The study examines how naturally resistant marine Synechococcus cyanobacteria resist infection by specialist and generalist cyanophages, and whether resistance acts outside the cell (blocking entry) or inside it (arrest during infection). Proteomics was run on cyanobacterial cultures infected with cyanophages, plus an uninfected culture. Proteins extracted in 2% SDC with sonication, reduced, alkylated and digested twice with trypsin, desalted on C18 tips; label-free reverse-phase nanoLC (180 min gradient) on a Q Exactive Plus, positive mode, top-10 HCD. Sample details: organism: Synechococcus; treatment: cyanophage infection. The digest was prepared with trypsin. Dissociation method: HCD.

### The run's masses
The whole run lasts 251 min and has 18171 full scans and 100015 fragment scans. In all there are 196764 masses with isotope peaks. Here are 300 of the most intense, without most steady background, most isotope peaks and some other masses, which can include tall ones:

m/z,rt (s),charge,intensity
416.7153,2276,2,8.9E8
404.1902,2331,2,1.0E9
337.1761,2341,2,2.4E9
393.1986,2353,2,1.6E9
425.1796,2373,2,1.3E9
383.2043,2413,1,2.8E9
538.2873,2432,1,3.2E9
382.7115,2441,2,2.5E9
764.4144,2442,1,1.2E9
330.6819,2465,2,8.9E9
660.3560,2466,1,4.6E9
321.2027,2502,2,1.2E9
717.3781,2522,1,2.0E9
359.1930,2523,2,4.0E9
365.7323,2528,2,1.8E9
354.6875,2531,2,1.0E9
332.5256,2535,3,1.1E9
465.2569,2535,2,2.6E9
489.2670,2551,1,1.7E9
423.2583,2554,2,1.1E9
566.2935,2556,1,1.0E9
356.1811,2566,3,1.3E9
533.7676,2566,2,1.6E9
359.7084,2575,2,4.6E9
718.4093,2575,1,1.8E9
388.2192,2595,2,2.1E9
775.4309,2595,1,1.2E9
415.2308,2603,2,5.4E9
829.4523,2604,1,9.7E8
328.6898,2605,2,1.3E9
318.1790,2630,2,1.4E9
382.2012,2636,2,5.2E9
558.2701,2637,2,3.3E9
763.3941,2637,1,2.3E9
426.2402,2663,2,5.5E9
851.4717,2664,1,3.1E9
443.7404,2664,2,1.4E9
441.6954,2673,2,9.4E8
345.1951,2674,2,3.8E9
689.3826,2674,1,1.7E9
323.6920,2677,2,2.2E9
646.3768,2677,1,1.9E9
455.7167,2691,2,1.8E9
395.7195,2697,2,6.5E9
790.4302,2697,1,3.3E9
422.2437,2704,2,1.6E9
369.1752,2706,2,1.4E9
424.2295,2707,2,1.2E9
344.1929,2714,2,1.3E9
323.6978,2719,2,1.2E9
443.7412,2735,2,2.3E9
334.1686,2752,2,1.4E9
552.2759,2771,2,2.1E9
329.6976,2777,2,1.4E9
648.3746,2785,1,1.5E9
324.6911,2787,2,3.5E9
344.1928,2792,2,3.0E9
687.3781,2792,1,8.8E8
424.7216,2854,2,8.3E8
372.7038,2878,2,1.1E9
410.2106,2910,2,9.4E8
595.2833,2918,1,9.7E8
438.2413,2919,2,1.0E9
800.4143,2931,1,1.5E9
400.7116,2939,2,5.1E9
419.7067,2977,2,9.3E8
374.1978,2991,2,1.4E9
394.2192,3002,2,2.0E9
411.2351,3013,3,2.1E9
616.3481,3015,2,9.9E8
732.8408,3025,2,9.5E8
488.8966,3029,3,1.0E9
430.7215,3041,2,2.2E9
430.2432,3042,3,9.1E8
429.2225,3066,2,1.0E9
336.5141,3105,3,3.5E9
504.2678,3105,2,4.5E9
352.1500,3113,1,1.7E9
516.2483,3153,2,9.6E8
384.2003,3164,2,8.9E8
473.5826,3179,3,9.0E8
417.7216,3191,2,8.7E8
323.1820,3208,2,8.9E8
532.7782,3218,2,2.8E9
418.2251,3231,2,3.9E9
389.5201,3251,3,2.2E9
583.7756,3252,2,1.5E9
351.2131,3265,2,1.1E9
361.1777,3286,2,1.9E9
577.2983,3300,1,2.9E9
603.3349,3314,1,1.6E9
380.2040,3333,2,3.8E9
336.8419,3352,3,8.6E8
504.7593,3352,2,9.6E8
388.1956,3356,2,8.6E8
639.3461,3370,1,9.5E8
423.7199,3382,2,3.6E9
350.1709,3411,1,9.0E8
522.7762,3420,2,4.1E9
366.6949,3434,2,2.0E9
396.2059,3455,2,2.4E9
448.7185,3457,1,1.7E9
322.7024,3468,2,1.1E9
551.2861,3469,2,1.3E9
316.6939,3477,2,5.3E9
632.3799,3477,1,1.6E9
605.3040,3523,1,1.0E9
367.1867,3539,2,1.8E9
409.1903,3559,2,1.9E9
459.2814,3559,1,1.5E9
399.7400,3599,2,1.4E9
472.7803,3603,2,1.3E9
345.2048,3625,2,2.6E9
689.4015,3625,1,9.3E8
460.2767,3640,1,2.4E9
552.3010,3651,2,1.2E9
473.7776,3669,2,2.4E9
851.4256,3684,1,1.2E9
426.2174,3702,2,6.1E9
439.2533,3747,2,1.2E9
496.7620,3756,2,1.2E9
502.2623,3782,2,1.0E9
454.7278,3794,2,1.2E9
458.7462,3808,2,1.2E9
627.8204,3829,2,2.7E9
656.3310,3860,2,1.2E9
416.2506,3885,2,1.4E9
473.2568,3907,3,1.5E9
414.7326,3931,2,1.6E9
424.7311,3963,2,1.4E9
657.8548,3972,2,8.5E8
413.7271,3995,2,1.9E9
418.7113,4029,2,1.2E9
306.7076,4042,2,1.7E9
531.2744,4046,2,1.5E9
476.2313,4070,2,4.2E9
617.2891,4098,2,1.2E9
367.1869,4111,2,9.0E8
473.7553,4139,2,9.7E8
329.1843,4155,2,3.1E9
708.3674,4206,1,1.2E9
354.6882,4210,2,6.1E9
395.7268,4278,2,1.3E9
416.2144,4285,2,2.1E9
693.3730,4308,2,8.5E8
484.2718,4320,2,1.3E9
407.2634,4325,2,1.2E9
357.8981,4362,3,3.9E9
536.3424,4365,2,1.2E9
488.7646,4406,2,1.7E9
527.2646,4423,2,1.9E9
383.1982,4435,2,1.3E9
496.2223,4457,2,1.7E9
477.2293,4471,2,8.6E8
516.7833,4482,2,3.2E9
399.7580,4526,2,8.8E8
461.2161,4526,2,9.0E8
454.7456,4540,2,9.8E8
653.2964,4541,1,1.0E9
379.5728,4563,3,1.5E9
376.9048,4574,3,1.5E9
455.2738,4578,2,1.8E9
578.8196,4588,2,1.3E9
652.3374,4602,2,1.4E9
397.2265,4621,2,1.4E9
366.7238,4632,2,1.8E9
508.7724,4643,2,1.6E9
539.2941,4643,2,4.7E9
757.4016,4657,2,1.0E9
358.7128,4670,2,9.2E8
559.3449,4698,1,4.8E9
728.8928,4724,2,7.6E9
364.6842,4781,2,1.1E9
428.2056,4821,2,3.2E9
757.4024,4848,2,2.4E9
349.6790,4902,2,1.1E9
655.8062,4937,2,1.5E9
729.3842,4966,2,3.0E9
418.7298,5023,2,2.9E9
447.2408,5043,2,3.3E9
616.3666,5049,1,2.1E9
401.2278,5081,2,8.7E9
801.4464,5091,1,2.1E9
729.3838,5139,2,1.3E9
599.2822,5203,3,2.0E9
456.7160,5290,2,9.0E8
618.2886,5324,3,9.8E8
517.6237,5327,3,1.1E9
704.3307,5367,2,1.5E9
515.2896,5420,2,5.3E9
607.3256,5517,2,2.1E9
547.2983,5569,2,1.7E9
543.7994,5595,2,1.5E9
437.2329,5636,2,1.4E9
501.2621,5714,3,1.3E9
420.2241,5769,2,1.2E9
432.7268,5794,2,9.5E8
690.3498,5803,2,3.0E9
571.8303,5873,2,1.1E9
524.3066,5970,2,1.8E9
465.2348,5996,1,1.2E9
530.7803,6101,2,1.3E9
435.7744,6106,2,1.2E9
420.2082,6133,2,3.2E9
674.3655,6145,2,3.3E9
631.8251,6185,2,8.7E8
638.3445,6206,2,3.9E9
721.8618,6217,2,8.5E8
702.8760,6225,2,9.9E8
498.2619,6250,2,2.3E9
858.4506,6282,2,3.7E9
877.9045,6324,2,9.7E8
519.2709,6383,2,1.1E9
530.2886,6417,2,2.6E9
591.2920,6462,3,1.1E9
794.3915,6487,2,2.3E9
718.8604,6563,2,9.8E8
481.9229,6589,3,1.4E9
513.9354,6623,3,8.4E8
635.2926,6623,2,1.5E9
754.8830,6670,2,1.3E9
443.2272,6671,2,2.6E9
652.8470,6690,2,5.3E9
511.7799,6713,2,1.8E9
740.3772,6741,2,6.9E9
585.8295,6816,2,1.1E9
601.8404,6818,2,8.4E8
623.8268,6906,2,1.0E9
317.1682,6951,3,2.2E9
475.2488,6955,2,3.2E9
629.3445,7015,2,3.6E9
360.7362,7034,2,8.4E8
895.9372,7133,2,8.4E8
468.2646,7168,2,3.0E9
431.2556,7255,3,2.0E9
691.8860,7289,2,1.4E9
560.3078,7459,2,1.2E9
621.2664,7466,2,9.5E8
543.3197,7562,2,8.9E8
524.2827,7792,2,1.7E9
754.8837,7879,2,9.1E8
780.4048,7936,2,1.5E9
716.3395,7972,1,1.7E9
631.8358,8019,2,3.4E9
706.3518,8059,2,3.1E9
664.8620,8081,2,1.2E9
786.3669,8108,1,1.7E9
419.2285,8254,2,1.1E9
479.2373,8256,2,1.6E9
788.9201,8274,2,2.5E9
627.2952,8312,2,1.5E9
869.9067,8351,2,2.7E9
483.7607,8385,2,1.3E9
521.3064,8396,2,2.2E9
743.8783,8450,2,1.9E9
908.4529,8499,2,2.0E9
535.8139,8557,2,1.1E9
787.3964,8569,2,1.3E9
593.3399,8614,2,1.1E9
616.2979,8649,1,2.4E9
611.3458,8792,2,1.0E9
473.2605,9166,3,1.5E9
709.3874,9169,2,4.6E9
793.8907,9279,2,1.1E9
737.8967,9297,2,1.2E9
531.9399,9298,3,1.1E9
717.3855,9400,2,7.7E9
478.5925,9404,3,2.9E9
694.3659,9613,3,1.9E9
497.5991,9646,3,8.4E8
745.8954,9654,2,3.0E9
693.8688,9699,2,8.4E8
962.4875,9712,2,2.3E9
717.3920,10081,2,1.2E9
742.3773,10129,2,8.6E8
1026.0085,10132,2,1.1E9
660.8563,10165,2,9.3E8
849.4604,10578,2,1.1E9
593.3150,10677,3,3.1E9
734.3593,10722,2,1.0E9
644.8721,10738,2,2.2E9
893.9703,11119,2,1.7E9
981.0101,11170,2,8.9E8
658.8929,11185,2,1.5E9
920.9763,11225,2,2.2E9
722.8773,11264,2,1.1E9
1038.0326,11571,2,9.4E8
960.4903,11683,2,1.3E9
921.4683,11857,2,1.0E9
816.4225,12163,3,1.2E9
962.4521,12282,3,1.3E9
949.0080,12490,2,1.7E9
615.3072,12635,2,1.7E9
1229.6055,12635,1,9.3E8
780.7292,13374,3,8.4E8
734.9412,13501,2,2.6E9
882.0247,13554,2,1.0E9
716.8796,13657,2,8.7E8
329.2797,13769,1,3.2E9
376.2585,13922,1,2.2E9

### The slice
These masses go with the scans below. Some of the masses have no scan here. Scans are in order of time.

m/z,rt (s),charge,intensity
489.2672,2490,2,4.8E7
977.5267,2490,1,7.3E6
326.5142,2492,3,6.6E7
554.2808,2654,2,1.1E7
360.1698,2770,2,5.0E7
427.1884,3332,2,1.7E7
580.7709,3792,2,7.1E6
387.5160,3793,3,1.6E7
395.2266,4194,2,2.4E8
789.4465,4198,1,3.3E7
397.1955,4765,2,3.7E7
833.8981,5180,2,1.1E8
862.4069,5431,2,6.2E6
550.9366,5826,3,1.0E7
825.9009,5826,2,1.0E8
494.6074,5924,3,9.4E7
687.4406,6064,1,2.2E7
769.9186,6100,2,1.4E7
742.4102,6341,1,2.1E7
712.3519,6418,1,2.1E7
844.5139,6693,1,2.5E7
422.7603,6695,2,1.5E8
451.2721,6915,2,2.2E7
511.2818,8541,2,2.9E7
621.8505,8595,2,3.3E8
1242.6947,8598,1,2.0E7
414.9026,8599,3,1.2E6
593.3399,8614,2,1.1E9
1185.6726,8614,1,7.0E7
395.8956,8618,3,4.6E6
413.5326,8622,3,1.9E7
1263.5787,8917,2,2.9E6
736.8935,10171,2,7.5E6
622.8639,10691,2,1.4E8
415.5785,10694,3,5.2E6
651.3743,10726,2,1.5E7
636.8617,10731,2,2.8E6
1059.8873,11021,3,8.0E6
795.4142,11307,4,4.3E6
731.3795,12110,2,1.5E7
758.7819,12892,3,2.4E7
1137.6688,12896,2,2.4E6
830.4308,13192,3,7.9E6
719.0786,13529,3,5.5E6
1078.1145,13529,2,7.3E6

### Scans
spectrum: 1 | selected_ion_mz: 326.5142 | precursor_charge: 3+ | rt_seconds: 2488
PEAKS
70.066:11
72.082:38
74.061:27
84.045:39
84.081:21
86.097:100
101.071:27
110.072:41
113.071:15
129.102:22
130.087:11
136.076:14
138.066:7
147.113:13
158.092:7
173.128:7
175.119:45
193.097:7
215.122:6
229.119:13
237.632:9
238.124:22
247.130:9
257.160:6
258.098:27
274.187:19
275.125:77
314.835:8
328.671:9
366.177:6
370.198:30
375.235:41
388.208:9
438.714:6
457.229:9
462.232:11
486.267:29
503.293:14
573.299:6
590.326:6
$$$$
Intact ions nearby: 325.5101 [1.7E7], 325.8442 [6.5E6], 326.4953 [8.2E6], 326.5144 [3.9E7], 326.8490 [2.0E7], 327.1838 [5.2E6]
Rank 1: HHLSQTVR
Chance of being right: 99%
Identified fragments: Imm-V = 72.08; Imm-T = 74.06; Imm-Q-NH3 = 84.05; Imm-L/I = 86.10; Imm-Q = 101.07; Imm-H = 110.07; b2 2+ = 138.07; y1-NH3 = 158.09; y1 = 175.12; b4-H2O 2+ = 229.12; b4 2+ = 238.12; a2 = 247.13; y2-NH3 = 257.16; y2 = 274.19; b2 = 275.13; b3-H2O = 370.20; y3 = 375.24; b3 = 388.21; b4-H2O = 457.23; y4-NH3 = 486.27; y4 = 503.29; y5-NH3 = 573.30; y5 = 590.33

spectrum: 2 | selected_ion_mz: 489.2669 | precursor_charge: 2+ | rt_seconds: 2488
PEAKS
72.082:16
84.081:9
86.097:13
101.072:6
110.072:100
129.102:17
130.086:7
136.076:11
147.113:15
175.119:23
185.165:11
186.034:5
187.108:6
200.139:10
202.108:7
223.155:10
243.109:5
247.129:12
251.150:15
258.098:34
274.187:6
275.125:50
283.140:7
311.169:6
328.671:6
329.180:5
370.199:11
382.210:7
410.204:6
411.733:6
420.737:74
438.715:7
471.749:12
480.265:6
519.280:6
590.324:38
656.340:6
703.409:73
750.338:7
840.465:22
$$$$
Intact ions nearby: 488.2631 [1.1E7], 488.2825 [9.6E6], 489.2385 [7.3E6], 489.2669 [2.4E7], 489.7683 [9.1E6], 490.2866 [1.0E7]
The same neutral mass as scan 1, at another charge and at about the same time. The peaks in common include that scan's b2, y1, y2 and y5.
Rank 1: HHLSQTVR
Chance of being right: 99%
Identified fragments: Imm-V = 72.08; Imm-L/I = 86.10; Imm-Q = 101.07; Imm-H = 110.07; y1 = 175.12; internal-HL-CO = 223.16; a2 = 247.13; internal-HL = 251.15; y2 = 274.19; b2 = 275.13; internal-LSQ-H2O = 311.17; internal-LSQ = 329.18; b3-H2O = 370.20; y7-H2O 2+ = 411.73; y7 2+ = 420.74; precursor-H2O 2+ = 480.27; y5 = 590.32; y6 = 703.41; y7 = 840.47

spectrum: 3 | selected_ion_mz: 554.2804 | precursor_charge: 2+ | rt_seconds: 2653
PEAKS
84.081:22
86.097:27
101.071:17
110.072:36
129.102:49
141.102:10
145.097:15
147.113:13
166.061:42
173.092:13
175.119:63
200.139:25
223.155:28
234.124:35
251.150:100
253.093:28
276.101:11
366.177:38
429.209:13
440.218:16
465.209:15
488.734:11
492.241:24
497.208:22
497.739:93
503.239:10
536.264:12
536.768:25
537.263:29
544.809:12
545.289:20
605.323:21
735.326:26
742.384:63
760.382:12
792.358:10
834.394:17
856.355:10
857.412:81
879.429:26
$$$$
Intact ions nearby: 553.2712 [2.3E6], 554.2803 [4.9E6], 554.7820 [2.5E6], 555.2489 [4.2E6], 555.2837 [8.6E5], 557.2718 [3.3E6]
Rank 1: LHDHLSTER
Chance of being right: 99%
Identified fragments: Imm-L/I = 86.10; Imm-H = 110.07; y1 = 175.12; a2 = 223.16; b2 = 251.15; internal-HD = 253.09; b3 = 366.18; y7 2+ = 429.21; y8-H2O 2+ = 488.73; y4 = 492.24; y8 2+ = 497.74; b4 = 503.24; y5 = 605.32; y6 = 742.38; y7 = 857.41

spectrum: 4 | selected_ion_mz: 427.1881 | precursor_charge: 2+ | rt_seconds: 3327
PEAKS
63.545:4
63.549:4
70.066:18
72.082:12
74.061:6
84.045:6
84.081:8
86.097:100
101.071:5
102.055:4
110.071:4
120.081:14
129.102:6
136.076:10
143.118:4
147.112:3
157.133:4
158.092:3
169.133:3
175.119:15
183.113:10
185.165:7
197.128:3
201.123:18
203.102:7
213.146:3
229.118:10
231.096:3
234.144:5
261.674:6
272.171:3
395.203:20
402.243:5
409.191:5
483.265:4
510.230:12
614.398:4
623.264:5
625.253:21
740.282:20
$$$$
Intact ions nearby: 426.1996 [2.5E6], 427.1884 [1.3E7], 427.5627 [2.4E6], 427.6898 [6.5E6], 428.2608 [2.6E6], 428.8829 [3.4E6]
Rank 1: LDDDGYR
Chance of being right: 99%
Identified fragments: Imm-L/I = 86.10; Imm-Y = 136.08; y1-NH3 = 158.09; y1 = 175.12; a2 = 201.12; b2 = 229.12; y3 = 395.20; y4 = 510.23; y5 = 625.25; y6 = 740.28

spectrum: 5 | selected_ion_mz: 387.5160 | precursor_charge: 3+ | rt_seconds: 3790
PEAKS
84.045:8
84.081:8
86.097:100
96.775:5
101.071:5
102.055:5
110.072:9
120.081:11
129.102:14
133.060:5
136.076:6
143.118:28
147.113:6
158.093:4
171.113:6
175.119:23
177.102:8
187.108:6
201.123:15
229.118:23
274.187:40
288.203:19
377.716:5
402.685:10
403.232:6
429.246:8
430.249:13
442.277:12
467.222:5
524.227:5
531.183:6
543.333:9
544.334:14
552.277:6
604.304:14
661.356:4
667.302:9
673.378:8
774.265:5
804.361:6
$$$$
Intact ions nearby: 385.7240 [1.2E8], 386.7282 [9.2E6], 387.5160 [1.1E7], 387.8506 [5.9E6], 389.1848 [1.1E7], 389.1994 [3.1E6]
Rank 1: IDQHDYDVR
Chance of being right: 99%
Identified fragments: Imm-Q-NH3 = 84.05; Imm-L/I = 86.10; Imm-Q = 101.07; Imm-H = 110.07; Imm-Y = 136.08; y1-NH3 = 158.09; y1 = 175.12; a2 = 201.12; b2 = 229.12; y2 = 274.19; y6 2+ = 402.69; y8 2+ = 524.23; internal-HDYD = 531.18; y4 = 552.28; y5 = 667.30; y6 = 804.36

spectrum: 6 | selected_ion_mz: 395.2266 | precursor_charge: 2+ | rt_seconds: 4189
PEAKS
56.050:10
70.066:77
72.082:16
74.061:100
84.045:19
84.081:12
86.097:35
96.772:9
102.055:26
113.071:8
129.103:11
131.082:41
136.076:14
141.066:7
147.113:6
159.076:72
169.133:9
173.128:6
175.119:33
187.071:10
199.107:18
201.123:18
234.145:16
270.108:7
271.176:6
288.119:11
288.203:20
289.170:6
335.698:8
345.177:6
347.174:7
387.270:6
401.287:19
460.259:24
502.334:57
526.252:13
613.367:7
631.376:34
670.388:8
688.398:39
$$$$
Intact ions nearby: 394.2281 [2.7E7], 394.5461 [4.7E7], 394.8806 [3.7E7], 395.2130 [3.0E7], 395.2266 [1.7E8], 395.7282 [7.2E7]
Rank 1: TGETLLR
Chance of being right: 99%
Identified fragments: a1 = 74.06; Imm-E-H2O = 84.05; Imm-L/I = 86.10; Imm-E = 102.06; a2 = 131.08; b2-H2O = 141.07; b2 = 159.08; y1 = 175.12; internal-GE = 187.07; b3-H2O = 270.11; y2-NH3 = 271.18; b3 = 288.12; y2 = 288.20; y6-H2O 2+ = 335.70; y3 = 401.29; y4 = 502.33; y5-H2O = 613.37; y5 = 631.38; y6-H2O = 670.39; y6 = 688.40

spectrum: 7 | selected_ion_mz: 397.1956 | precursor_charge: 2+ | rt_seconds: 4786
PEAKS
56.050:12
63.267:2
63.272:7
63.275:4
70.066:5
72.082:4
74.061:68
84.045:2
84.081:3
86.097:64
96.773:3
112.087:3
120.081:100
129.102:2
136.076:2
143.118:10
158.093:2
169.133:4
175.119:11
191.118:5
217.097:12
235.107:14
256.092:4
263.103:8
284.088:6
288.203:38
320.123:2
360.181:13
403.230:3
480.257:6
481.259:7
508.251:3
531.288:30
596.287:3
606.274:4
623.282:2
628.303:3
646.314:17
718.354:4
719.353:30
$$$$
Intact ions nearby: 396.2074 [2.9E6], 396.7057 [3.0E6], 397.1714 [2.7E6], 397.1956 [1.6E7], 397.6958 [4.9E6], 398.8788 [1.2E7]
Rank 1: FDGADLR
Chance of being right: 99%
Identified fragments: Imm-L/I = 86.10; Imm-R-NH3 = 112.09; Imm-F = 120.08; y1-NH3 = 158.09; y1 = 175.12; a2 = 235.11; b2 = 263.10; y2 = 288.20; b3 = 320.12; y3 = 403.23; y5 = 531.29; y6-H2O = 628.30; y6 = 646.31

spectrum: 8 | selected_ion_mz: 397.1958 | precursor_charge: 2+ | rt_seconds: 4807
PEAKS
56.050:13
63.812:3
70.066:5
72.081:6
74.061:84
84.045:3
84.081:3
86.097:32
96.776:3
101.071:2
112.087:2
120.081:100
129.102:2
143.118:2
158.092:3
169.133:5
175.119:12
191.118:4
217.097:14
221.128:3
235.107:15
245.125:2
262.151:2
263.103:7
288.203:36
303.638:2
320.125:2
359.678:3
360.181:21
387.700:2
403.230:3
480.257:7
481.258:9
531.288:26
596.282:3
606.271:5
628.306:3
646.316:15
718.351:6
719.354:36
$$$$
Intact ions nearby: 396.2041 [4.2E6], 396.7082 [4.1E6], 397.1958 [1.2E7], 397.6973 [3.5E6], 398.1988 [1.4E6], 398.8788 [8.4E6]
Same precursor as scan 7 and at about the same time. Shared peaks include that scan's b2, b3, y1, y2, y3, y5 and y6.
Rank 1: FDGADLR
Chance of being right: 99%
Identified fragments: Imm-L/I = 86.10; Imm-R-NH3 = 112.09; Imm-F = 120.08; y1-NH3 = 158.09; y1 = 175.12; a2 = 235.11; b2 = 263.10; y2 = 288.20; b3 = 320.13; y3 = 403.23; y5 = 531.29; y6-H2O = 628.31; y6 = 646.32

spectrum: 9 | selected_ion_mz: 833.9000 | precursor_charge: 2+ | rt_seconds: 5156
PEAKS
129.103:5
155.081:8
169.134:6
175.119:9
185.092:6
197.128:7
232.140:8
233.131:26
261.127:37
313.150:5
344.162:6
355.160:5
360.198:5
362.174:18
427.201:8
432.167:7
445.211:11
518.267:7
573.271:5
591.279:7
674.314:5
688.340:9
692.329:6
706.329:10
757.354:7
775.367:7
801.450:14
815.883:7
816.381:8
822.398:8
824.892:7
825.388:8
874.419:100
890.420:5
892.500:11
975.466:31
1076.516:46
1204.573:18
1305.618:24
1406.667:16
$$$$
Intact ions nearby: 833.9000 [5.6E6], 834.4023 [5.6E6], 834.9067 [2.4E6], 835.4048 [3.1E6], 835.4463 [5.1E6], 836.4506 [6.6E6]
Rank 1: M(ox)LTTQTTPAGMSAANR
Chance of being right: 99%
Identified fragments: y1 = 175.12; b2-CH4SO = 197.13; a2 = 233.13; b2 = 261.13; b3-H2O = 344.16; y3 = 360.20; b3 = 362.17; b4-H2O = 445.21; y5 = 518.27; b5-H2O = 573.27; b5 = 591.28; b6-H2O = 674.31; b6 = 692.33; y7 = 706.33; b7-H2O = 775.37; precursor-H2O 2+ = 824.89; precursor-NH3 2+ = 825.39; y9 = 874.42; b8 = 890.42; y10 = 975.47; y11 = 1076.52; y12 = 1204.57; y13 = 1305.62; y14 = 1406.67

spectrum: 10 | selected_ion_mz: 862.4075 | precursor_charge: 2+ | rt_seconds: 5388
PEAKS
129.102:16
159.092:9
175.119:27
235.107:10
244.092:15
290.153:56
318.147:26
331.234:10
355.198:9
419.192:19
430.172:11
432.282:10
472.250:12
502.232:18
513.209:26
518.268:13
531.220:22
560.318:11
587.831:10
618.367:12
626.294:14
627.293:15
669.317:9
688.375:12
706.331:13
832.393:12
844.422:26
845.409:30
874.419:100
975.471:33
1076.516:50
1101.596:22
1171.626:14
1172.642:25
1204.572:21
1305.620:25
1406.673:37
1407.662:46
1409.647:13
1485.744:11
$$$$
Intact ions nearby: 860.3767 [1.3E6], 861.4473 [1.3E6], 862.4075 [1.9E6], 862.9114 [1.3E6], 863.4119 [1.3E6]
Relative to scan 9, the neutral mass is about 57.02 Da heavier. Recurring here: scan 9's y5, y7, y9, y10, y11, y12, y13 and y14. Moved by the same mass: that scan's b2 to 318.15, b3 to 419.19.
Rank 1: (cam)-M(ox)LTTQTTPAGMSAANR
Chance of being right: 65%
Identified fragments: y1 = 175.12; a2 = 290.15; b2 = 318.15; b3-CH4SO = 355.20; b3 = 419.19; b4-H2O = 502.23; y5 = 518.27; y7 = 706.33; b7-H2O = 832.39; y9 = 874.42; y10 = 975.47; y11 = 1076.52; y12 = 1204.57; y13 = 1305.62; y14 = 1406.67

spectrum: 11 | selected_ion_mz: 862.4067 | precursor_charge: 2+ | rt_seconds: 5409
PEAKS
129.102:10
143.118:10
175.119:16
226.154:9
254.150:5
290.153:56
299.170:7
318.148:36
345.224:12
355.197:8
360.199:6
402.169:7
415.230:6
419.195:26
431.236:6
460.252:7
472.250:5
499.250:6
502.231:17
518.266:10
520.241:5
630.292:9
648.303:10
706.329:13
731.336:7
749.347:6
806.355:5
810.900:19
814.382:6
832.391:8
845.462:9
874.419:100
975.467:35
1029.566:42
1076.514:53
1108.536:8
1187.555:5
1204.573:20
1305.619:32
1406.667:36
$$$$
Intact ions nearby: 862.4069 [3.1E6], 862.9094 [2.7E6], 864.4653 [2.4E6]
Against scan 9, the neutral mass is about 57.01 Da heavier. Shared peaks include that scan's y5, y7, y9, y10, y11, y12, y13 and y14. Shifted by that mass: that scan's b2 to 318.15, b3 to 419.20, b5 to 648.30, b6 to 749.35.
Rank 1: (cam)-M(ox)LTTQTTPAGMSAANR
Chance of being right: 65%
Identified fragments: y1 = 175.12; b2-CH4SO = 254.15; a2 = 290.15; b2 = 318.15; b3-CH4SO = 355.20; y3 = 360.20; b3 = 419.20; y4 = 431.24; b4-H2O = 502.23; y5 = 518.27; b4 = 520.24; b5-H2O = 630.29; b5 = 648.30; y7 = 706.33; b6-H2O = 731.34; b6 = 749.35; b7-H2O = 832.39; y9 = 874.42; y10 = 975.47; y11 = 1076.51; y12-NH3 = 1187.56; y12 = 1204.57; y13 = 1305.62; y14 = 1406.67

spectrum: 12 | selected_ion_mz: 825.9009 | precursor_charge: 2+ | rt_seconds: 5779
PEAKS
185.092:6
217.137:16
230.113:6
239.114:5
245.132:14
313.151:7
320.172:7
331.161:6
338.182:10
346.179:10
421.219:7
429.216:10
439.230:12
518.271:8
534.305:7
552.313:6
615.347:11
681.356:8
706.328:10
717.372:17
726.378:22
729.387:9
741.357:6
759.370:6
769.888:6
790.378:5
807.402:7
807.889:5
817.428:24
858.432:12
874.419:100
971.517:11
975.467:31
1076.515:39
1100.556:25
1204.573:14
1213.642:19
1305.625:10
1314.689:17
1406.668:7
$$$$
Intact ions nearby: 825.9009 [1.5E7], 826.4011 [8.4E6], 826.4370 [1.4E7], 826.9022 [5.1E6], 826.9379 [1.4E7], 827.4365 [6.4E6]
Relative to scan 9, this peptide measures about 16.00 Da lighter. Recurring here: scan 9's y5, y7, y10, y11, y12, y13 and y14. Moved by the same mass: that scan's b2 to 245.13, b3 to 346.18.
Rank 1: MLTTQTTPAGMSAANR
Chance of being right: 99%
Identified fragments: a2 = 217.14; internal-TQ = 230.11; b2 = 245.13; internal-TTQ-H2O = 313.15; internal-TTQ = 331.16; b3 = 346.18; b4-H2O = 429.22; y5 = 518.27; y7 = 706.33; b7-H2O = 759.37; y10 = 975.47; y11 = 1076.52; y12 = 1204.57; y13 = 1305.63; y14 = 1406.67

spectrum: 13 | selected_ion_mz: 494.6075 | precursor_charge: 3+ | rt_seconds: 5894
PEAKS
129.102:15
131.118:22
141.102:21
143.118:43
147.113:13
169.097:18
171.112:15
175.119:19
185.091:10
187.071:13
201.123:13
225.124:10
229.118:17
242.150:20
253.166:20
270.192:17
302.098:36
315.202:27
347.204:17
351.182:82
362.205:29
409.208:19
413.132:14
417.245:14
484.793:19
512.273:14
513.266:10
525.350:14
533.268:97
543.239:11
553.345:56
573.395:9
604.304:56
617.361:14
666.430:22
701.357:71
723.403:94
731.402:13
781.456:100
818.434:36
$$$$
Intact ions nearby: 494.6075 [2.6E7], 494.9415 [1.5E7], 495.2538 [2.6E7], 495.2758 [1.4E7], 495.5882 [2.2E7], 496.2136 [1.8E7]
Rank 1: LRPSVLDPAGEATR
Chance of being right: 99%
Identified fragments: internal-PA-CO = 141.10; internal-PA = 169.10; y1 = 175.12; internal-PS = 185.09; internal-GE = 187.07; internal-LD-CO = 201.12; internal-LD = 229.12; b2-NH3 = 253.17; b2 = 270.19; y3 = 347.20; y7 2+ = 351.18; internal-PSVLD = 512.27; a5 = 525.35; y5 = 533.27; b5 = 553.35; y6 = 604.30; b6 = 666.43; y7 = 701.36; b7 = 781.46

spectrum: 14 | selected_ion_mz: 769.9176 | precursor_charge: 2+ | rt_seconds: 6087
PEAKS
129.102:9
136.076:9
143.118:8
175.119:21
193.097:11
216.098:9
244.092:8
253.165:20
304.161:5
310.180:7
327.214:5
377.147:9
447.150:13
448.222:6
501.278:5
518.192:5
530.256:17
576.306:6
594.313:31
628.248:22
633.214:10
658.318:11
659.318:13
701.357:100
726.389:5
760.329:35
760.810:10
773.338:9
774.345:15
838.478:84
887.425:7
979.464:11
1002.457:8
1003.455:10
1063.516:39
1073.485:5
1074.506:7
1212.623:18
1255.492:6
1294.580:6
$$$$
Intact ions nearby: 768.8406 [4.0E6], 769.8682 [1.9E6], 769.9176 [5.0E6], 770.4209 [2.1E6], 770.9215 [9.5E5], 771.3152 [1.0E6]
Rank 1: (cam)-LRPSVLDPAGEATR
Chance of being right: 35%
Identified fragments: a1 = 143.12; y1 = 175.12; b2 = 327.21; y7 = 701.36; b7 = 838.48; y12 = 1212.62

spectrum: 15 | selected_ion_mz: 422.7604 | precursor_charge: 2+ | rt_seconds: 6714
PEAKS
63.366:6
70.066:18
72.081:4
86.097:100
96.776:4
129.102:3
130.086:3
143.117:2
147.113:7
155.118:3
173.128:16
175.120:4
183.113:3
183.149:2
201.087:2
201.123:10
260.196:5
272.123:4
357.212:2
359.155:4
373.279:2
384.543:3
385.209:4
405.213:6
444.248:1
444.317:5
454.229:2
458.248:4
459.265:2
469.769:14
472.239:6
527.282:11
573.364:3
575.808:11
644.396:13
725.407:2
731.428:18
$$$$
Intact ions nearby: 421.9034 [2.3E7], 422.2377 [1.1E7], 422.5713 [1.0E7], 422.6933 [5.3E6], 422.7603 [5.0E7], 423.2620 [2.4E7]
Rank 1: LSAEALIK
Chance of being right: 99%
Identified fragments: Imm-L/I = 86.10; y1-H2O = 129.10; y1-NH3 = 130.09; y1 = 147.11; a2 = 173.13; b2-H2O = 183.11; internal-AE = 201.09; b2 = 201.12; y2 = 260.20; internal-AEA = 272.12; y7-H2O 2+ = 357.21; internal-SAEA = 359.16; y3 = 373.28; internal-AEAL = 385.21; y4 = 444.32; b5-H2O = 454.23; b5 = 472.24; y5 = 573.36; y6 = 644.40; y7 = 731.43

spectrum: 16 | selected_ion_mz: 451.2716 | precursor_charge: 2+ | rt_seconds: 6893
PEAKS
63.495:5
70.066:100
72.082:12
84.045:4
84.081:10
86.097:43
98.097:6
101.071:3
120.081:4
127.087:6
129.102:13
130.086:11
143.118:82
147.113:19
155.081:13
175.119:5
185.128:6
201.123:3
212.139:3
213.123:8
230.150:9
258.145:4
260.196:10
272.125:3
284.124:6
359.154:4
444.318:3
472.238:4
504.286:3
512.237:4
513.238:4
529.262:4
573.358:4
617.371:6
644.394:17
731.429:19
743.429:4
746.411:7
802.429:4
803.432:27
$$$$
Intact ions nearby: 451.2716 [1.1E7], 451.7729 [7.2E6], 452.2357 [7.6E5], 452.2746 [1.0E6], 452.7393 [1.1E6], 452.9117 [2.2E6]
Relative to scan 15, this peptide measures about 57.02 Da heavier. Recurring here: that scan's y1, y2, y4, y5, y6 and y7. Shifted by that mass: that scan's b2 to 258.15, b5 to 529.26.
Rank 1: (cam)-LSAEALIK
Chance of being right: 85%
Identified fragments: Imm-E-H2O = 84.05; Imm-K-NH3 = 84.08; Imm-L/I = 86.10; y1-H2O = 129.10; y1-NH3 = 130.09; a1 = 143.12; y1 = 147.11; internal-AL = 185.13; a2 = 230.15; b2 = 258.15; y2 = 260.20; internal-AEA = 272.13; internal-SAEA = 359.15; y4 = 444.32; b5 = 529.26; y5 = 573.36; y6 = 644.39; y7 = 731.43

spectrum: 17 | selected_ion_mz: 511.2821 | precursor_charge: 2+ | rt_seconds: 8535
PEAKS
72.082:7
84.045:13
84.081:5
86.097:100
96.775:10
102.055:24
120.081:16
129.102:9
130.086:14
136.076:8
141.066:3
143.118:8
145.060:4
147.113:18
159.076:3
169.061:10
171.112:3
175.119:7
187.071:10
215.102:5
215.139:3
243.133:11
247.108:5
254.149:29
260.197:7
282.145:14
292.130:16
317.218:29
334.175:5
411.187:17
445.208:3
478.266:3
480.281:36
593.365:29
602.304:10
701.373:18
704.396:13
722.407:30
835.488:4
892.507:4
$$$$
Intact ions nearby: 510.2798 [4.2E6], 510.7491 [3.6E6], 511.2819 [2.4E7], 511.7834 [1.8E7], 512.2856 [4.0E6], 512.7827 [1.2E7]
Rank 1: EGIELYGLK
Chance of being right: 99%
Identified fragments: Imm-E-H2O = 84.05; Imm-K-NH3 = 84.08; Imm-L/I = 86.10; a1 = 102.06; y1-H2O = 129.10; y1-NH3 = 130.09; Imm-Y = 136.08; internal-GI-CO = 143.12; y1 = 147.11; a2 = 159.08; b2-H2O = 169.06; internal-GI = 171.11; b2 = 187.07; internal-IE-CO = 215.14; internal-IE = 243.13; y2 = 260.20; b3-H2O = 282.15; y3 = 317.22; internal-LYG = 334.18; b4-H2O = 411.19; y4 = 480.28; y5 = 593.37; y6-H2O = 704.40; y6 = 722.41; y7 = 835.49; y8 = 892.51

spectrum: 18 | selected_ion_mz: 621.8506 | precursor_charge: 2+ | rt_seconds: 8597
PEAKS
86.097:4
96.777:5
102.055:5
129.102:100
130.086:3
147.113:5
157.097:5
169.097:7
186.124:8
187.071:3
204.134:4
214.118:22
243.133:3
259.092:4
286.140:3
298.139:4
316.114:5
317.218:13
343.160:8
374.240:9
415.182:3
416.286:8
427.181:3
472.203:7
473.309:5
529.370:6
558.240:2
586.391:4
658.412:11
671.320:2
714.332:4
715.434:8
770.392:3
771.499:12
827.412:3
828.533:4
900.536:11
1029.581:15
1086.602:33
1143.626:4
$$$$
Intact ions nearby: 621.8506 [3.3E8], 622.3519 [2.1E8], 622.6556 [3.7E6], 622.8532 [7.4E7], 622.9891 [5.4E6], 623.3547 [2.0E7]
Rank 1: (cam)-VGEEIEIVGIK
Chance of being right: 85%
Identified fragments: Imm-L/I = 86.10; Imm-E = 102.06; a1 = 129.10; y1-NH3 = 130.09; y1 = 147.11; b1 = 157.10; a2 = 186.12; internal-GE = 187.07; b2 = 214.12; internal-EI = 243.13; internal-EE = 259.09; internal-GEE = 316.11; y3 = 317.22; b3 = 343.16; y4 = 416.29; b4 = 472.20; y5 = 529.37; y6 = 658.41; b6 = 714.33; y7 = 771.50; b7 = 827.41; y8 = 900.54; y9 = 1029.58; y10 = 1086.60

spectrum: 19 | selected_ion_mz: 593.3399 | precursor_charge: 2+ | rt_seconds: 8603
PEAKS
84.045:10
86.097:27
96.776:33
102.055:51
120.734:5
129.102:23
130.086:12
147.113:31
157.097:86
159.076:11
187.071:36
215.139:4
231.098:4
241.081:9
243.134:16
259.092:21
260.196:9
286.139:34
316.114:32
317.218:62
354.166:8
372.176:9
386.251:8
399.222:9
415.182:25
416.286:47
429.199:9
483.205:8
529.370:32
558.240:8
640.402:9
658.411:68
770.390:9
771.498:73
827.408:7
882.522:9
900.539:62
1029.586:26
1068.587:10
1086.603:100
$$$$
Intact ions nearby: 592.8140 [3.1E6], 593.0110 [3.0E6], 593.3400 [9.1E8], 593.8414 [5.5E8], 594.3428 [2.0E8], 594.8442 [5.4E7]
Compared with scan 18, the neutral mass is about 57.02 Da lighter. Recurring here: that scan's y3, y4, y5, y6, y7, y8, y9 and y10. Shifted by that mass: that scan's b2 to 157.10, b3 to 286.14, b4 to 415.18, b7 to 770.39.
Rank 1: VGEEIEIVGIK
Chance of being right: 99%
Identified fragments: Imm-E-H2O = 84.05; Imm-L/I = 86.10; Imm-E = 102.06; a2 = 129.10; y1-NH3 = 130.09; y1 = 147.11; b2 = 157.10; internal-GE-CO = 159.08; internal-GE = 187.07; internal-EI-CO = 215.14; internal-EE-CO = 231.10; internal-EE-H2O = 241.08; internal-EI = 243.13; internal-EE = 259.09; y2 = 260.20; b3 = 286.14; internal-GEE = 316.11; y3 = 317.22; internal-EEI-H2O = 354.17; internal-EEI = 372.18; y7 2+ = 386.25; internal-EIVG = 399.22; b4 = 415.18; y4 = 416.29; internal-GEEI = 429.20; y5 = 529.37; y6-H2O = 640.40; y6 = 658.41; b7 = 770.39; y7 = 771.50; y8-H2O = 882.52; y8 = 900.54; y9 = 1029.59; y10-H2O = 1068.59; y10 = 1086.60

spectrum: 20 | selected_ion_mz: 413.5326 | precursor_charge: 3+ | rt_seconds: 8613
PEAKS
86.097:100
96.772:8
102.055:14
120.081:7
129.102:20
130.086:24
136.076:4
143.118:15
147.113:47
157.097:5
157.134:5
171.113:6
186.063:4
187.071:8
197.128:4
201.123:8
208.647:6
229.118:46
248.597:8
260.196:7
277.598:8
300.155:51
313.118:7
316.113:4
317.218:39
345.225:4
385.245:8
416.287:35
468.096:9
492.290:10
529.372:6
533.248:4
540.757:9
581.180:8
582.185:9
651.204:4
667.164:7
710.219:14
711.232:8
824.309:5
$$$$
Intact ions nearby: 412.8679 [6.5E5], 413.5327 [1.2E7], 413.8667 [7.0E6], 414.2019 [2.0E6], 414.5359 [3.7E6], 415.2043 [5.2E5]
Relative to scan 18, this peptide measures about 4.11 Da lighter. Shared peaks include scan 18's y1, y3, y4 and y5. Moved by the same mass: that scan's b4 to 468.10, b6 to 710.22.
Rank 1: VGEEIEIVGIK with an iron(III) ion in place of three protons (+52.911 Da); the site is not settled
Chance of being right: 90%
Identified fragments: Imm-L/I = 86.10; Imm-E = 102.06; a2 = 129.10; y1-NH3 = 130.09; internal-GI-CO = 143.12; y1 = 147.11; b2 = 157.10; internal-GI = 171.11; internal-GE = 187.07; y4 2+ = 208.65; y2 = 260.20; y3 = 317.22; y4 = 416.29; b4 = 468.10; y5 = 529.37; b5 = 581.18; b6 = 710.22

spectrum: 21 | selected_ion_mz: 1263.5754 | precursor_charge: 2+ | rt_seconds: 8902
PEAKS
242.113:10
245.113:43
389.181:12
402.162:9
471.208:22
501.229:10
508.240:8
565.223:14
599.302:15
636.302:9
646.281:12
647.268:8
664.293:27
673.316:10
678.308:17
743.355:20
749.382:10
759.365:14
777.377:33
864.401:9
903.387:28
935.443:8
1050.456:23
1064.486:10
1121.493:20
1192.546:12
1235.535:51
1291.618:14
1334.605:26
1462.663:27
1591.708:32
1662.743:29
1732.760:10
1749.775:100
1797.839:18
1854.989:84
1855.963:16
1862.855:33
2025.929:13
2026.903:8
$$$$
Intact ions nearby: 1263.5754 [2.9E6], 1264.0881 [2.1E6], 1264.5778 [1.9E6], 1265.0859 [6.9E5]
Rank 1: VTGDQYISAEQVNAFC(cam)GSKPEPE
Chance of being right: 99%
Identified fragments: y2 = 245.11; internal-TGDQ = 402.16; y4 = 471.21; b5 = 501.23; y5 = 599.30; a6 = 636.30; b6-H2O = 646.28; b6-NH3 = 647.27; b6 = 664.29; y7 = 743.36; a7 = 749.38; b7-H2O = 759.37; b7 = 777.38; b8 = 864.40; y8 = 903.39; b9 = 935.44; y9 = 1050.46; b10 = 1064.49; y10 = 1121.49; b11 = 1192.55; y11 = 1235.54; b12 = 1291.62; y12 = 1334.61; y13 = 1462.66; y14 = 1591.71; y15 = 1662.74; y16-NH3 = 1732.76; y16 = 1749.78; y17 = 1862.86; y18 = 2025.93

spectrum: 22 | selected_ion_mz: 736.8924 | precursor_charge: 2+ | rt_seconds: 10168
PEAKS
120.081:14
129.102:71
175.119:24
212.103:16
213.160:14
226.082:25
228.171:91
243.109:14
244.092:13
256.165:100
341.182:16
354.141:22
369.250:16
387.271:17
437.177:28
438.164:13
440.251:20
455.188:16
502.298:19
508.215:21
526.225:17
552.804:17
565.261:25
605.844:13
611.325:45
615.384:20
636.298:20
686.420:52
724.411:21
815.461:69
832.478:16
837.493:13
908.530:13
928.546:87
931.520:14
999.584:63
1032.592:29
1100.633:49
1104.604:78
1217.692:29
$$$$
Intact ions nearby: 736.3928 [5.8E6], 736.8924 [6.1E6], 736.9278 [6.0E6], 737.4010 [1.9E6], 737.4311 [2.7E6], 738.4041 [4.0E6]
Rank 1: ENQTALEALDIVR selected as M+1
Chance of being right: 90%
Identified fragments: y1 = 175.12; internal-IV = 213.16; b2-H2O = 226.08; internal-NQ = 243.11; b2 = 244.09; b3-H2O = 354.14; y3 = 387.27; b4-H2O = 455.19; y4 = 502.30; b5-H2O = 526.23; y11-H2O 2+ = 605.84; y5 = 615.38; y6 = 686.42; y7 = 815.46; y8 = 928.55; y9 = 999.58; y10 = 1100.63

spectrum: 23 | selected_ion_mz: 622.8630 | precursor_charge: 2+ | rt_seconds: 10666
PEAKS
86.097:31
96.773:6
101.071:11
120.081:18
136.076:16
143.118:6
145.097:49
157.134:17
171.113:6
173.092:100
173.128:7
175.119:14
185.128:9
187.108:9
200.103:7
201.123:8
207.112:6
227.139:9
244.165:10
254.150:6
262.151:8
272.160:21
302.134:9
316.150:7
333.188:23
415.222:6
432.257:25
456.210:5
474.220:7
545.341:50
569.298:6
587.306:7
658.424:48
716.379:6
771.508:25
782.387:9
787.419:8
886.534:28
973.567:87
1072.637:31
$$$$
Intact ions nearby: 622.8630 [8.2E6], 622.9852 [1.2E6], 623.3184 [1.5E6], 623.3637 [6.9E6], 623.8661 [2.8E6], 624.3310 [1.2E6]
Rank 1: TAVSDLILVASR
Chance of being right: 99%
Identified fragments: Imm-L/I = 86.10; internal-AV-CO = 143.12; a2 = 145.10; internal-AV = 171.11; b2 = 173.09; y1 = 175.12; internal-VS = 187.11; a3 = 244.17; b3-H2O = 254.15; y2 = 262.15; b3 = 272.16; internal-VSD = 302.13; internal-SDL = 316.15; y3 = 333.19; internal-VSDL = 415.22; y4 = 432.26; b5-H2O = 456.21; b5 = 474.22; y5 = 545.34; b6-H2O = 569.30; b6 = 587.31; y6 = 658.42; y7 = 771.51; y8 = 886.53; y9 = 973.57; y10 = 1072.64

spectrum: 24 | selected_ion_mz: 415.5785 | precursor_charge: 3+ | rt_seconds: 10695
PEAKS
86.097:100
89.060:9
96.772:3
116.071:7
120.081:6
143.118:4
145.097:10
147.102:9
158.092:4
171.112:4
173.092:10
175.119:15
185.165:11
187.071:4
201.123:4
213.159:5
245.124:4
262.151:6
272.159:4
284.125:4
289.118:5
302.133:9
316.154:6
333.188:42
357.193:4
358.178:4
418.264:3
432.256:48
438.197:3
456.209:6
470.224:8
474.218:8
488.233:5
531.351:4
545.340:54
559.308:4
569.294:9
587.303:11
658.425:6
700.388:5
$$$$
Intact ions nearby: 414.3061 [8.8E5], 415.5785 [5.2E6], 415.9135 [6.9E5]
The same neutral mass as scan 23, in a different charge state and at about the same time. The peaks in common include that scan's b5, b6, y1, y2, y3, y4, y5 and y6.
Rank 1: TAVSDLILVASR
Chance of being right: 99%
Identified fragments: Imm-L/I = 86.10; internal-AV-CO = 143.12; a2 = 145.10; y1-NH3 = 158.09; internal-AV = 171.11; b2 = 173.09; y1 = 175.12; internal-LV-CO = 185.17; internal-LV = 213.16; y2-NH3 = 245.12; y2 = 262.15; b3 = 272.16; internal-VSD-H2O = 284.13; internal-VSD = 302.13; y3 = 333.19; y4 = 432.26; b5-H2O = 456.21; b5 = 474.22; y5 = 545.34; a6 = 559.31; b6-H2O = 569.29; b6 = 587.30; y6 = 658.43; b7 = 700.39

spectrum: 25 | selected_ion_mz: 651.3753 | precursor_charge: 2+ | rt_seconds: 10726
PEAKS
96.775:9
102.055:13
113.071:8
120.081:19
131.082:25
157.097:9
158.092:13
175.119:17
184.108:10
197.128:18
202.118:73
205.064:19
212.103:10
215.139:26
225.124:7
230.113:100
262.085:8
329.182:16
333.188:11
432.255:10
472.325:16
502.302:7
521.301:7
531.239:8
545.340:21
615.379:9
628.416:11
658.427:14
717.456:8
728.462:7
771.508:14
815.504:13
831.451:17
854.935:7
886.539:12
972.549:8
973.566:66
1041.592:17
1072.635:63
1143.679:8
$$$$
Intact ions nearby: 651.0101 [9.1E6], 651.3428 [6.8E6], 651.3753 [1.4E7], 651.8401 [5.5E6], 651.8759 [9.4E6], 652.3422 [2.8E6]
Against scan 24, the neutral mass is about 57.02 Da heavier. The peaks in common include scan 24's y1, y3, y4, y5 and y6. Shifted by that mass: scan 24's b2 to 230.11, b3 to 329.18, b5 to 531.24.
Rank 1: (cam)-TAVSDLILVASR
Chance of being right: 80%
Identified fragments: a1 = 131.08; y1-NH3 = 158.09; y1 = 175.12; a2 = 202.12; b2-H2O = 212.10; b2 = 230.11; b3 = 329.18; y3 = 333.19; y4 = 432.26; b5 = 531.24; y5 = 545.34; y6 = 658.43; y7 = 771.51; y8 = 886.54; y9 = 973.57; y10 = 1072.64; y11 = 1143.68

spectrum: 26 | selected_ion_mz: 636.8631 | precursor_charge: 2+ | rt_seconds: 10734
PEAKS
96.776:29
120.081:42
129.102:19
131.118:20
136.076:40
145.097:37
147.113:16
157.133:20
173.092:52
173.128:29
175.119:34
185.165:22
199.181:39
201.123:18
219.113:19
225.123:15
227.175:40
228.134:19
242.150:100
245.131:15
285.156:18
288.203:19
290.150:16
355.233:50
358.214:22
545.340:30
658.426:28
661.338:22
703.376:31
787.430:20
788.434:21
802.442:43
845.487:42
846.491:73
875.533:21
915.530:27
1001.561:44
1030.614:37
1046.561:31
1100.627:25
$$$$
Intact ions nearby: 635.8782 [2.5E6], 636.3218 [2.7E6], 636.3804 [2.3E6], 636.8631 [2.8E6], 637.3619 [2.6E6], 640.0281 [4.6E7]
Rank 1: TAVS(fo)DLILVASR
Chance of being right: 40%
Identified fragments: a2 = 145.10; b2 = 173.09; y1 = 175.12; y5 = 545.34; y6 = 658.43; y9 = 1001.56; y10 = 1100.63

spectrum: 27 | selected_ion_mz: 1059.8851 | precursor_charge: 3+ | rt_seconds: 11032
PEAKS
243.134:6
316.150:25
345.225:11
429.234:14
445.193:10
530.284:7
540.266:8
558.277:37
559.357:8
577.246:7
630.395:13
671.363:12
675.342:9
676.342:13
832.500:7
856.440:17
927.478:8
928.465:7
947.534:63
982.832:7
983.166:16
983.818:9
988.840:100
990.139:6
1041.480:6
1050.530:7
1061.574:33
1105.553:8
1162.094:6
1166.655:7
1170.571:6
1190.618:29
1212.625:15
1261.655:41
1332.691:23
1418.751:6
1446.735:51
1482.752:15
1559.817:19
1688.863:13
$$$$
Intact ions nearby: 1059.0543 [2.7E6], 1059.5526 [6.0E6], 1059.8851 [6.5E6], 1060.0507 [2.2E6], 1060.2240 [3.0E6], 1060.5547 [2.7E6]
Rank 1: LVPGN(deam)GTITINGRPGDNYLNYNPAYIAAVK selected as M+1
Chance of being right: 60%
Identified fragments: y8 = 832.50; y28 3+ = 988.84; y20 2+ = 1105.55; y21 2+ = 1162.09; y22 2+ = 1212.63; y28 2+ = 1482.75

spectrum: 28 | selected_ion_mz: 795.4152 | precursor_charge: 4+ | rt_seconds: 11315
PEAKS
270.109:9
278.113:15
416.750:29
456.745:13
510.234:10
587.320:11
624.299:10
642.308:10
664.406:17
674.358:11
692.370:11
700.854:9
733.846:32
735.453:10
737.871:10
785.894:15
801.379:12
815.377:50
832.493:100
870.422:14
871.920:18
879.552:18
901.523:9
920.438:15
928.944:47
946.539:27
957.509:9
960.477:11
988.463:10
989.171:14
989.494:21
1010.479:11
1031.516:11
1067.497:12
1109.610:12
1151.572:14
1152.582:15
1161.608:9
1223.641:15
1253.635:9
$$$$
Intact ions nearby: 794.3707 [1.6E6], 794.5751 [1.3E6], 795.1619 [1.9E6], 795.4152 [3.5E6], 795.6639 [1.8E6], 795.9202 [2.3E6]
Rank 1: LVPGN(deam)GTITINGRPGDNYLNYNPAYIAAVK selected as M+2
Chance of being right: 30%
Alternative assignments: LVPGNGTITIN(deam)GRPGDNYLNYNPAYIAAVK selected as M+2, 20%; LVPGNGTITINGRPGDN(deam)YLNYNPAYIAAVK selected as M+2, 5%
Identified fragments for the first candidate: internal-PGN(deam) = 270.11; y8 2+ = 416.75; internal-PAYIAA = 587.32; y6 = 664.41; y7 = 735.45; y8 = 832.49; y9 = 946.54; y10 = 1109.61; y11 = 1223.64

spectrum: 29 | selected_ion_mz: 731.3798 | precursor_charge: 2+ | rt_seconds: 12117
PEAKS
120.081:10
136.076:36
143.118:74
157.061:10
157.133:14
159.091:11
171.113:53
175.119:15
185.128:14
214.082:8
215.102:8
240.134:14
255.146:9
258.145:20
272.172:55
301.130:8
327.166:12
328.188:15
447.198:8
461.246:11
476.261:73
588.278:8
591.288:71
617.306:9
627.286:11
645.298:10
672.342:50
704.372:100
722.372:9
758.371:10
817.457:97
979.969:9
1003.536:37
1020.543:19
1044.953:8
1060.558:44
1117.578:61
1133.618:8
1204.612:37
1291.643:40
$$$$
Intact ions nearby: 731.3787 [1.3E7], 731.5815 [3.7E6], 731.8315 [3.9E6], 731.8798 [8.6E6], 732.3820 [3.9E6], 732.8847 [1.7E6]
Rank 1: GLSSGGWLLDGFPR
Chance of being right: 99%
Identified fragments: Imm-F = 120.08; a2 = 143.12; Imm-W = 159.09; b2 = 171.11; y1 = 175.12; b3-H2O = 240.13; y2-NH3 = 255.15; b3 = 258.15; y2 = 272.17; internal-GGW = 301.13; b4-H2O = 327.17; y4 = 476.26; y5 = 591.29; a7 = 617.31; b7-H2O = 627.29; b7 = 645.30; y6 = 704.37; precursor-H2O 2+ = 722.37; y7 = 817.46; y8 = 1003.54; y9 = 1060.56; y10 = 1117.58; y11 = 1204.61; y12 = 1291.64

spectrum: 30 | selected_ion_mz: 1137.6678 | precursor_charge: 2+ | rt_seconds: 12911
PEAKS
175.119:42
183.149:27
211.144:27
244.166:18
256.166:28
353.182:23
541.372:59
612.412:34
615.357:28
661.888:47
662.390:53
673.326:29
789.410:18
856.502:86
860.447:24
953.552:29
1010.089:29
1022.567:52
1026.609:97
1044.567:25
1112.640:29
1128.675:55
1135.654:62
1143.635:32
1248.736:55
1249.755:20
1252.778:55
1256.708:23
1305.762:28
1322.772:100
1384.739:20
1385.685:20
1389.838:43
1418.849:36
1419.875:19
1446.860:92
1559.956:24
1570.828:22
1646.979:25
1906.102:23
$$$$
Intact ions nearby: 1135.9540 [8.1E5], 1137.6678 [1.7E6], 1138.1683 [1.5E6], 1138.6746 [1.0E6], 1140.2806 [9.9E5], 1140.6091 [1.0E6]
Rank 1: AALLGTTSLGHIIGIGAIQGLAAR
Chance of being right: 99%
Identified fragments: y1 = 175.12; b3 = 256.17; y6 = 615.36; y9 = 856.50; y20 2+ = 953.55; y21 2+ = 1010.09; b11 = 1022.57; y11 = 1026.61; precursor-H2O 2+ = 1128.68; b12 = 1135.65; b13 = 1248.74; y13 = 1252.78; b14 = 1305.76; y14 = 1389.84; b15 = 1418.85; y15 = 1446.86; y16 = 1559.96; y17 = 1646.98; y20 = 1906.10

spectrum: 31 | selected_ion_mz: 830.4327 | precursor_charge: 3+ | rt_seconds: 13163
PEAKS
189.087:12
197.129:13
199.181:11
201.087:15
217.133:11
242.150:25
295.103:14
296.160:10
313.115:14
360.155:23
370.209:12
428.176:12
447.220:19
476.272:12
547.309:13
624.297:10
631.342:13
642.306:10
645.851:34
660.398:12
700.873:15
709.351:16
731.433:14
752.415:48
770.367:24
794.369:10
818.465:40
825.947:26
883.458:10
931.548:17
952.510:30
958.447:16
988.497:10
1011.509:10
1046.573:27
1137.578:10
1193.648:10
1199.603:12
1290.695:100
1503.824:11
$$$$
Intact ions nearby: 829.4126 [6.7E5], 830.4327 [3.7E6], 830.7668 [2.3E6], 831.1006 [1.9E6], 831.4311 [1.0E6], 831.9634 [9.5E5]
Rank 1: STPDSQTIQIQPFDISALASIEK
Chance of being right: 99%
Identified fragments: b2 = 189.09; internal-IQ = 242.15; internal-PFD = 360.16; internal-QIQ = 370.21; internal-PDSQ = 428.18; y4 = 476.27; y5 = 547.31; internal-PDSQTI = 642.31; y12 2+ = 645.85; y6 = 660.40; y13-H2O 2+ = 700.87; y7 = 731.43; y8 = 818.47; y9 = 931.55; b9 = 958.45; y10 = 1046.57; y11 = 1193.65; b11 = 1199.60; y12 = 1290.70

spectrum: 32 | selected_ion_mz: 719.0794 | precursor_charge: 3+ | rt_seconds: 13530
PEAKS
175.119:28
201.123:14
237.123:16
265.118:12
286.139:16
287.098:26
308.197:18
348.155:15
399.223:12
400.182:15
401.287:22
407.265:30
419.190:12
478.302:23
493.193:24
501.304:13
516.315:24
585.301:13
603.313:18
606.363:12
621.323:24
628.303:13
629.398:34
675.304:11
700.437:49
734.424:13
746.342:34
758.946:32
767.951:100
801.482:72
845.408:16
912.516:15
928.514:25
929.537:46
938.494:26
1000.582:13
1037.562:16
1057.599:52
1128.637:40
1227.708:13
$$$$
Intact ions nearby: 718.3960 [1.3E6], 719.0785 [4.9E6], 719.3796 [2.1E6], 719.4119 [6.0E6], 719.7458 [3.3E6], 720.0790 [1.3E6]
Rank 1: YTTALAPPLVAGAQTALDLIR
Chance of being right: 99%
Identified fragments: y1 = 175.12; a2 = 237.12; b2 = 265.12; internal-PPL = 308.20; b3-H2O = 348.16; y3 = 401.29; internal-PPLV = 407.27; b4-H2O = 419.19; internal-PPLVA = 478.30; y4 = 516.32; b6-H2O = 603.31; b6 = 621.32; y5 = 629.40; y6 = 700.44; y15-H2O 2+ = 758.95; y15 2+ = 767.95; y7 = 801.48; y8-NH3 = 912.52; b9 = 928.51; y8 = 929.54; y9 = 1000.58; y10 = 1057.60; y11 = 1128.64; y12 = 1227.71

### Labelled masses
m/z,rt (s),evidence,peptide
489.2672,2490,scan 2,HHLSQTVR
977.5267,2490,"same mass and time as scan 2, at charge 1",HHLSQTVR
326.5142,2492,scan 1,HHLSQTVR
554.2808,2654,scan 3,LHDHLSTER
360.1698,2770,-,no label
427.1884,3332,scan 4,LDDDGYR
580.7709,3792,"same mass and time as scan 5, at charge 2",IDQHDYDVR
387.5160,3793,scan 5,IDQHDYDVR
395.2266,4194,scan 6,TGETLLR
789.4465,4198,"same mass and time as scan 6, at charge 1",TGETLLR
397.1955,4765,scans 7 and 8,FDGADLR
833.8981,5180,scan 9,M(ox)LTTQTTPAGMSAANR
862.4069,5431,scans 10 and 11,(cam)-M(ox)LTTQTTPAGMSAANR (uncertain)
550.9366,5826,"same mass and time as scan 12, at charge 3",MLTTQTTPAGMSAANR
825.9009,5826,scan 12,MLTTQTTPAGMSAANR
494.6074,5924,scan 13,LRPSVLDPAGEATR
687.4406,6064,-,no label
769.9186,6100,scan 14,(cam)-LRPSVLDPAGEATR (only a guess)
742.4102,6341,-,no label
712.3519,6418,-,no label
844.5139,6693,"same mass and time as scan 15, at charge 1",LSAEALIK
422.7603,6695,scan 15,LSAEALIK
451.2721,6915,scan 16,(cam)-LSAEALIK
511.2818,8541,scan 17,EGIELYGLK
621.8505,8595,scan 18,(cam)-VGEEIEIVGIK
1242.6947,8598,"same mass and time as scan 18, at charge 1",(cam)-VGEEIEIVGIK
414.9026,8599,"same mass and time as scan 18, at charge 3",(cam)-VGEEIEIVGIK
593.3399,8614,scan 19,VGEEIEIVGIK
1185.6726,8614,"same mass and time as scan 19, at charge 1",VGEEIEIVGIK
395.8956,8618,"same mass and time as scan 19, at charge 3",VGEEIEIVGIK
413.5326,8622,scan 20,"VGEEIEIVGIK, carrying an iron(III) ion in place of three protons (+52.911 Da) at an undetermined site"
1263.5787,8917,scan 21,VTGDQYISAEQVNAFC(cam)GSKPEPE
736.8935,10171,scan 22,ENQTALEALDIVR selected as M+1
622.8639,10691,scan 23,TAVSDLILVASR
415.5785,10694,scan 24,TAVSDLILVASR
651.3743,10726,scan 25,(cam)-TAVSDLILVASR (uncertain)
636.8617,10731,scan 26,TAVS(fo)DLILVASR (only a guess)
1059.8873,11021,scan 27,LVPGN(deam)GTITINGRPGDNYLNYNPAYIAAVK selected as M+1 (uncertain)
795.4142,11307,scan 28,LVPGN(deam)GTITINGRPGDNYLNYNPAYIAAVK selected as M+2 (only a guess)
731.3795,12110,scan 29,GLSSGGWLLDGFPR
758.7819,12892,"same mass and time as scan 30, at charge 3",AALLGTTSLGHIIGIGAIQGLAAR
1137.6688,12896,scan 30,AALLGTTSLGHIIGIGAIQGLAAR
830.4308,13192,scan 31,STPDSQTIQIQPFDISALASIEK
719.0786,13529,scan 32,YTTALAPPLVAGAQTALDLIR
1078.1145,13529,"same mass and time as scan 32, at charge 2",YTTALAPPLVAGAQTALDLIR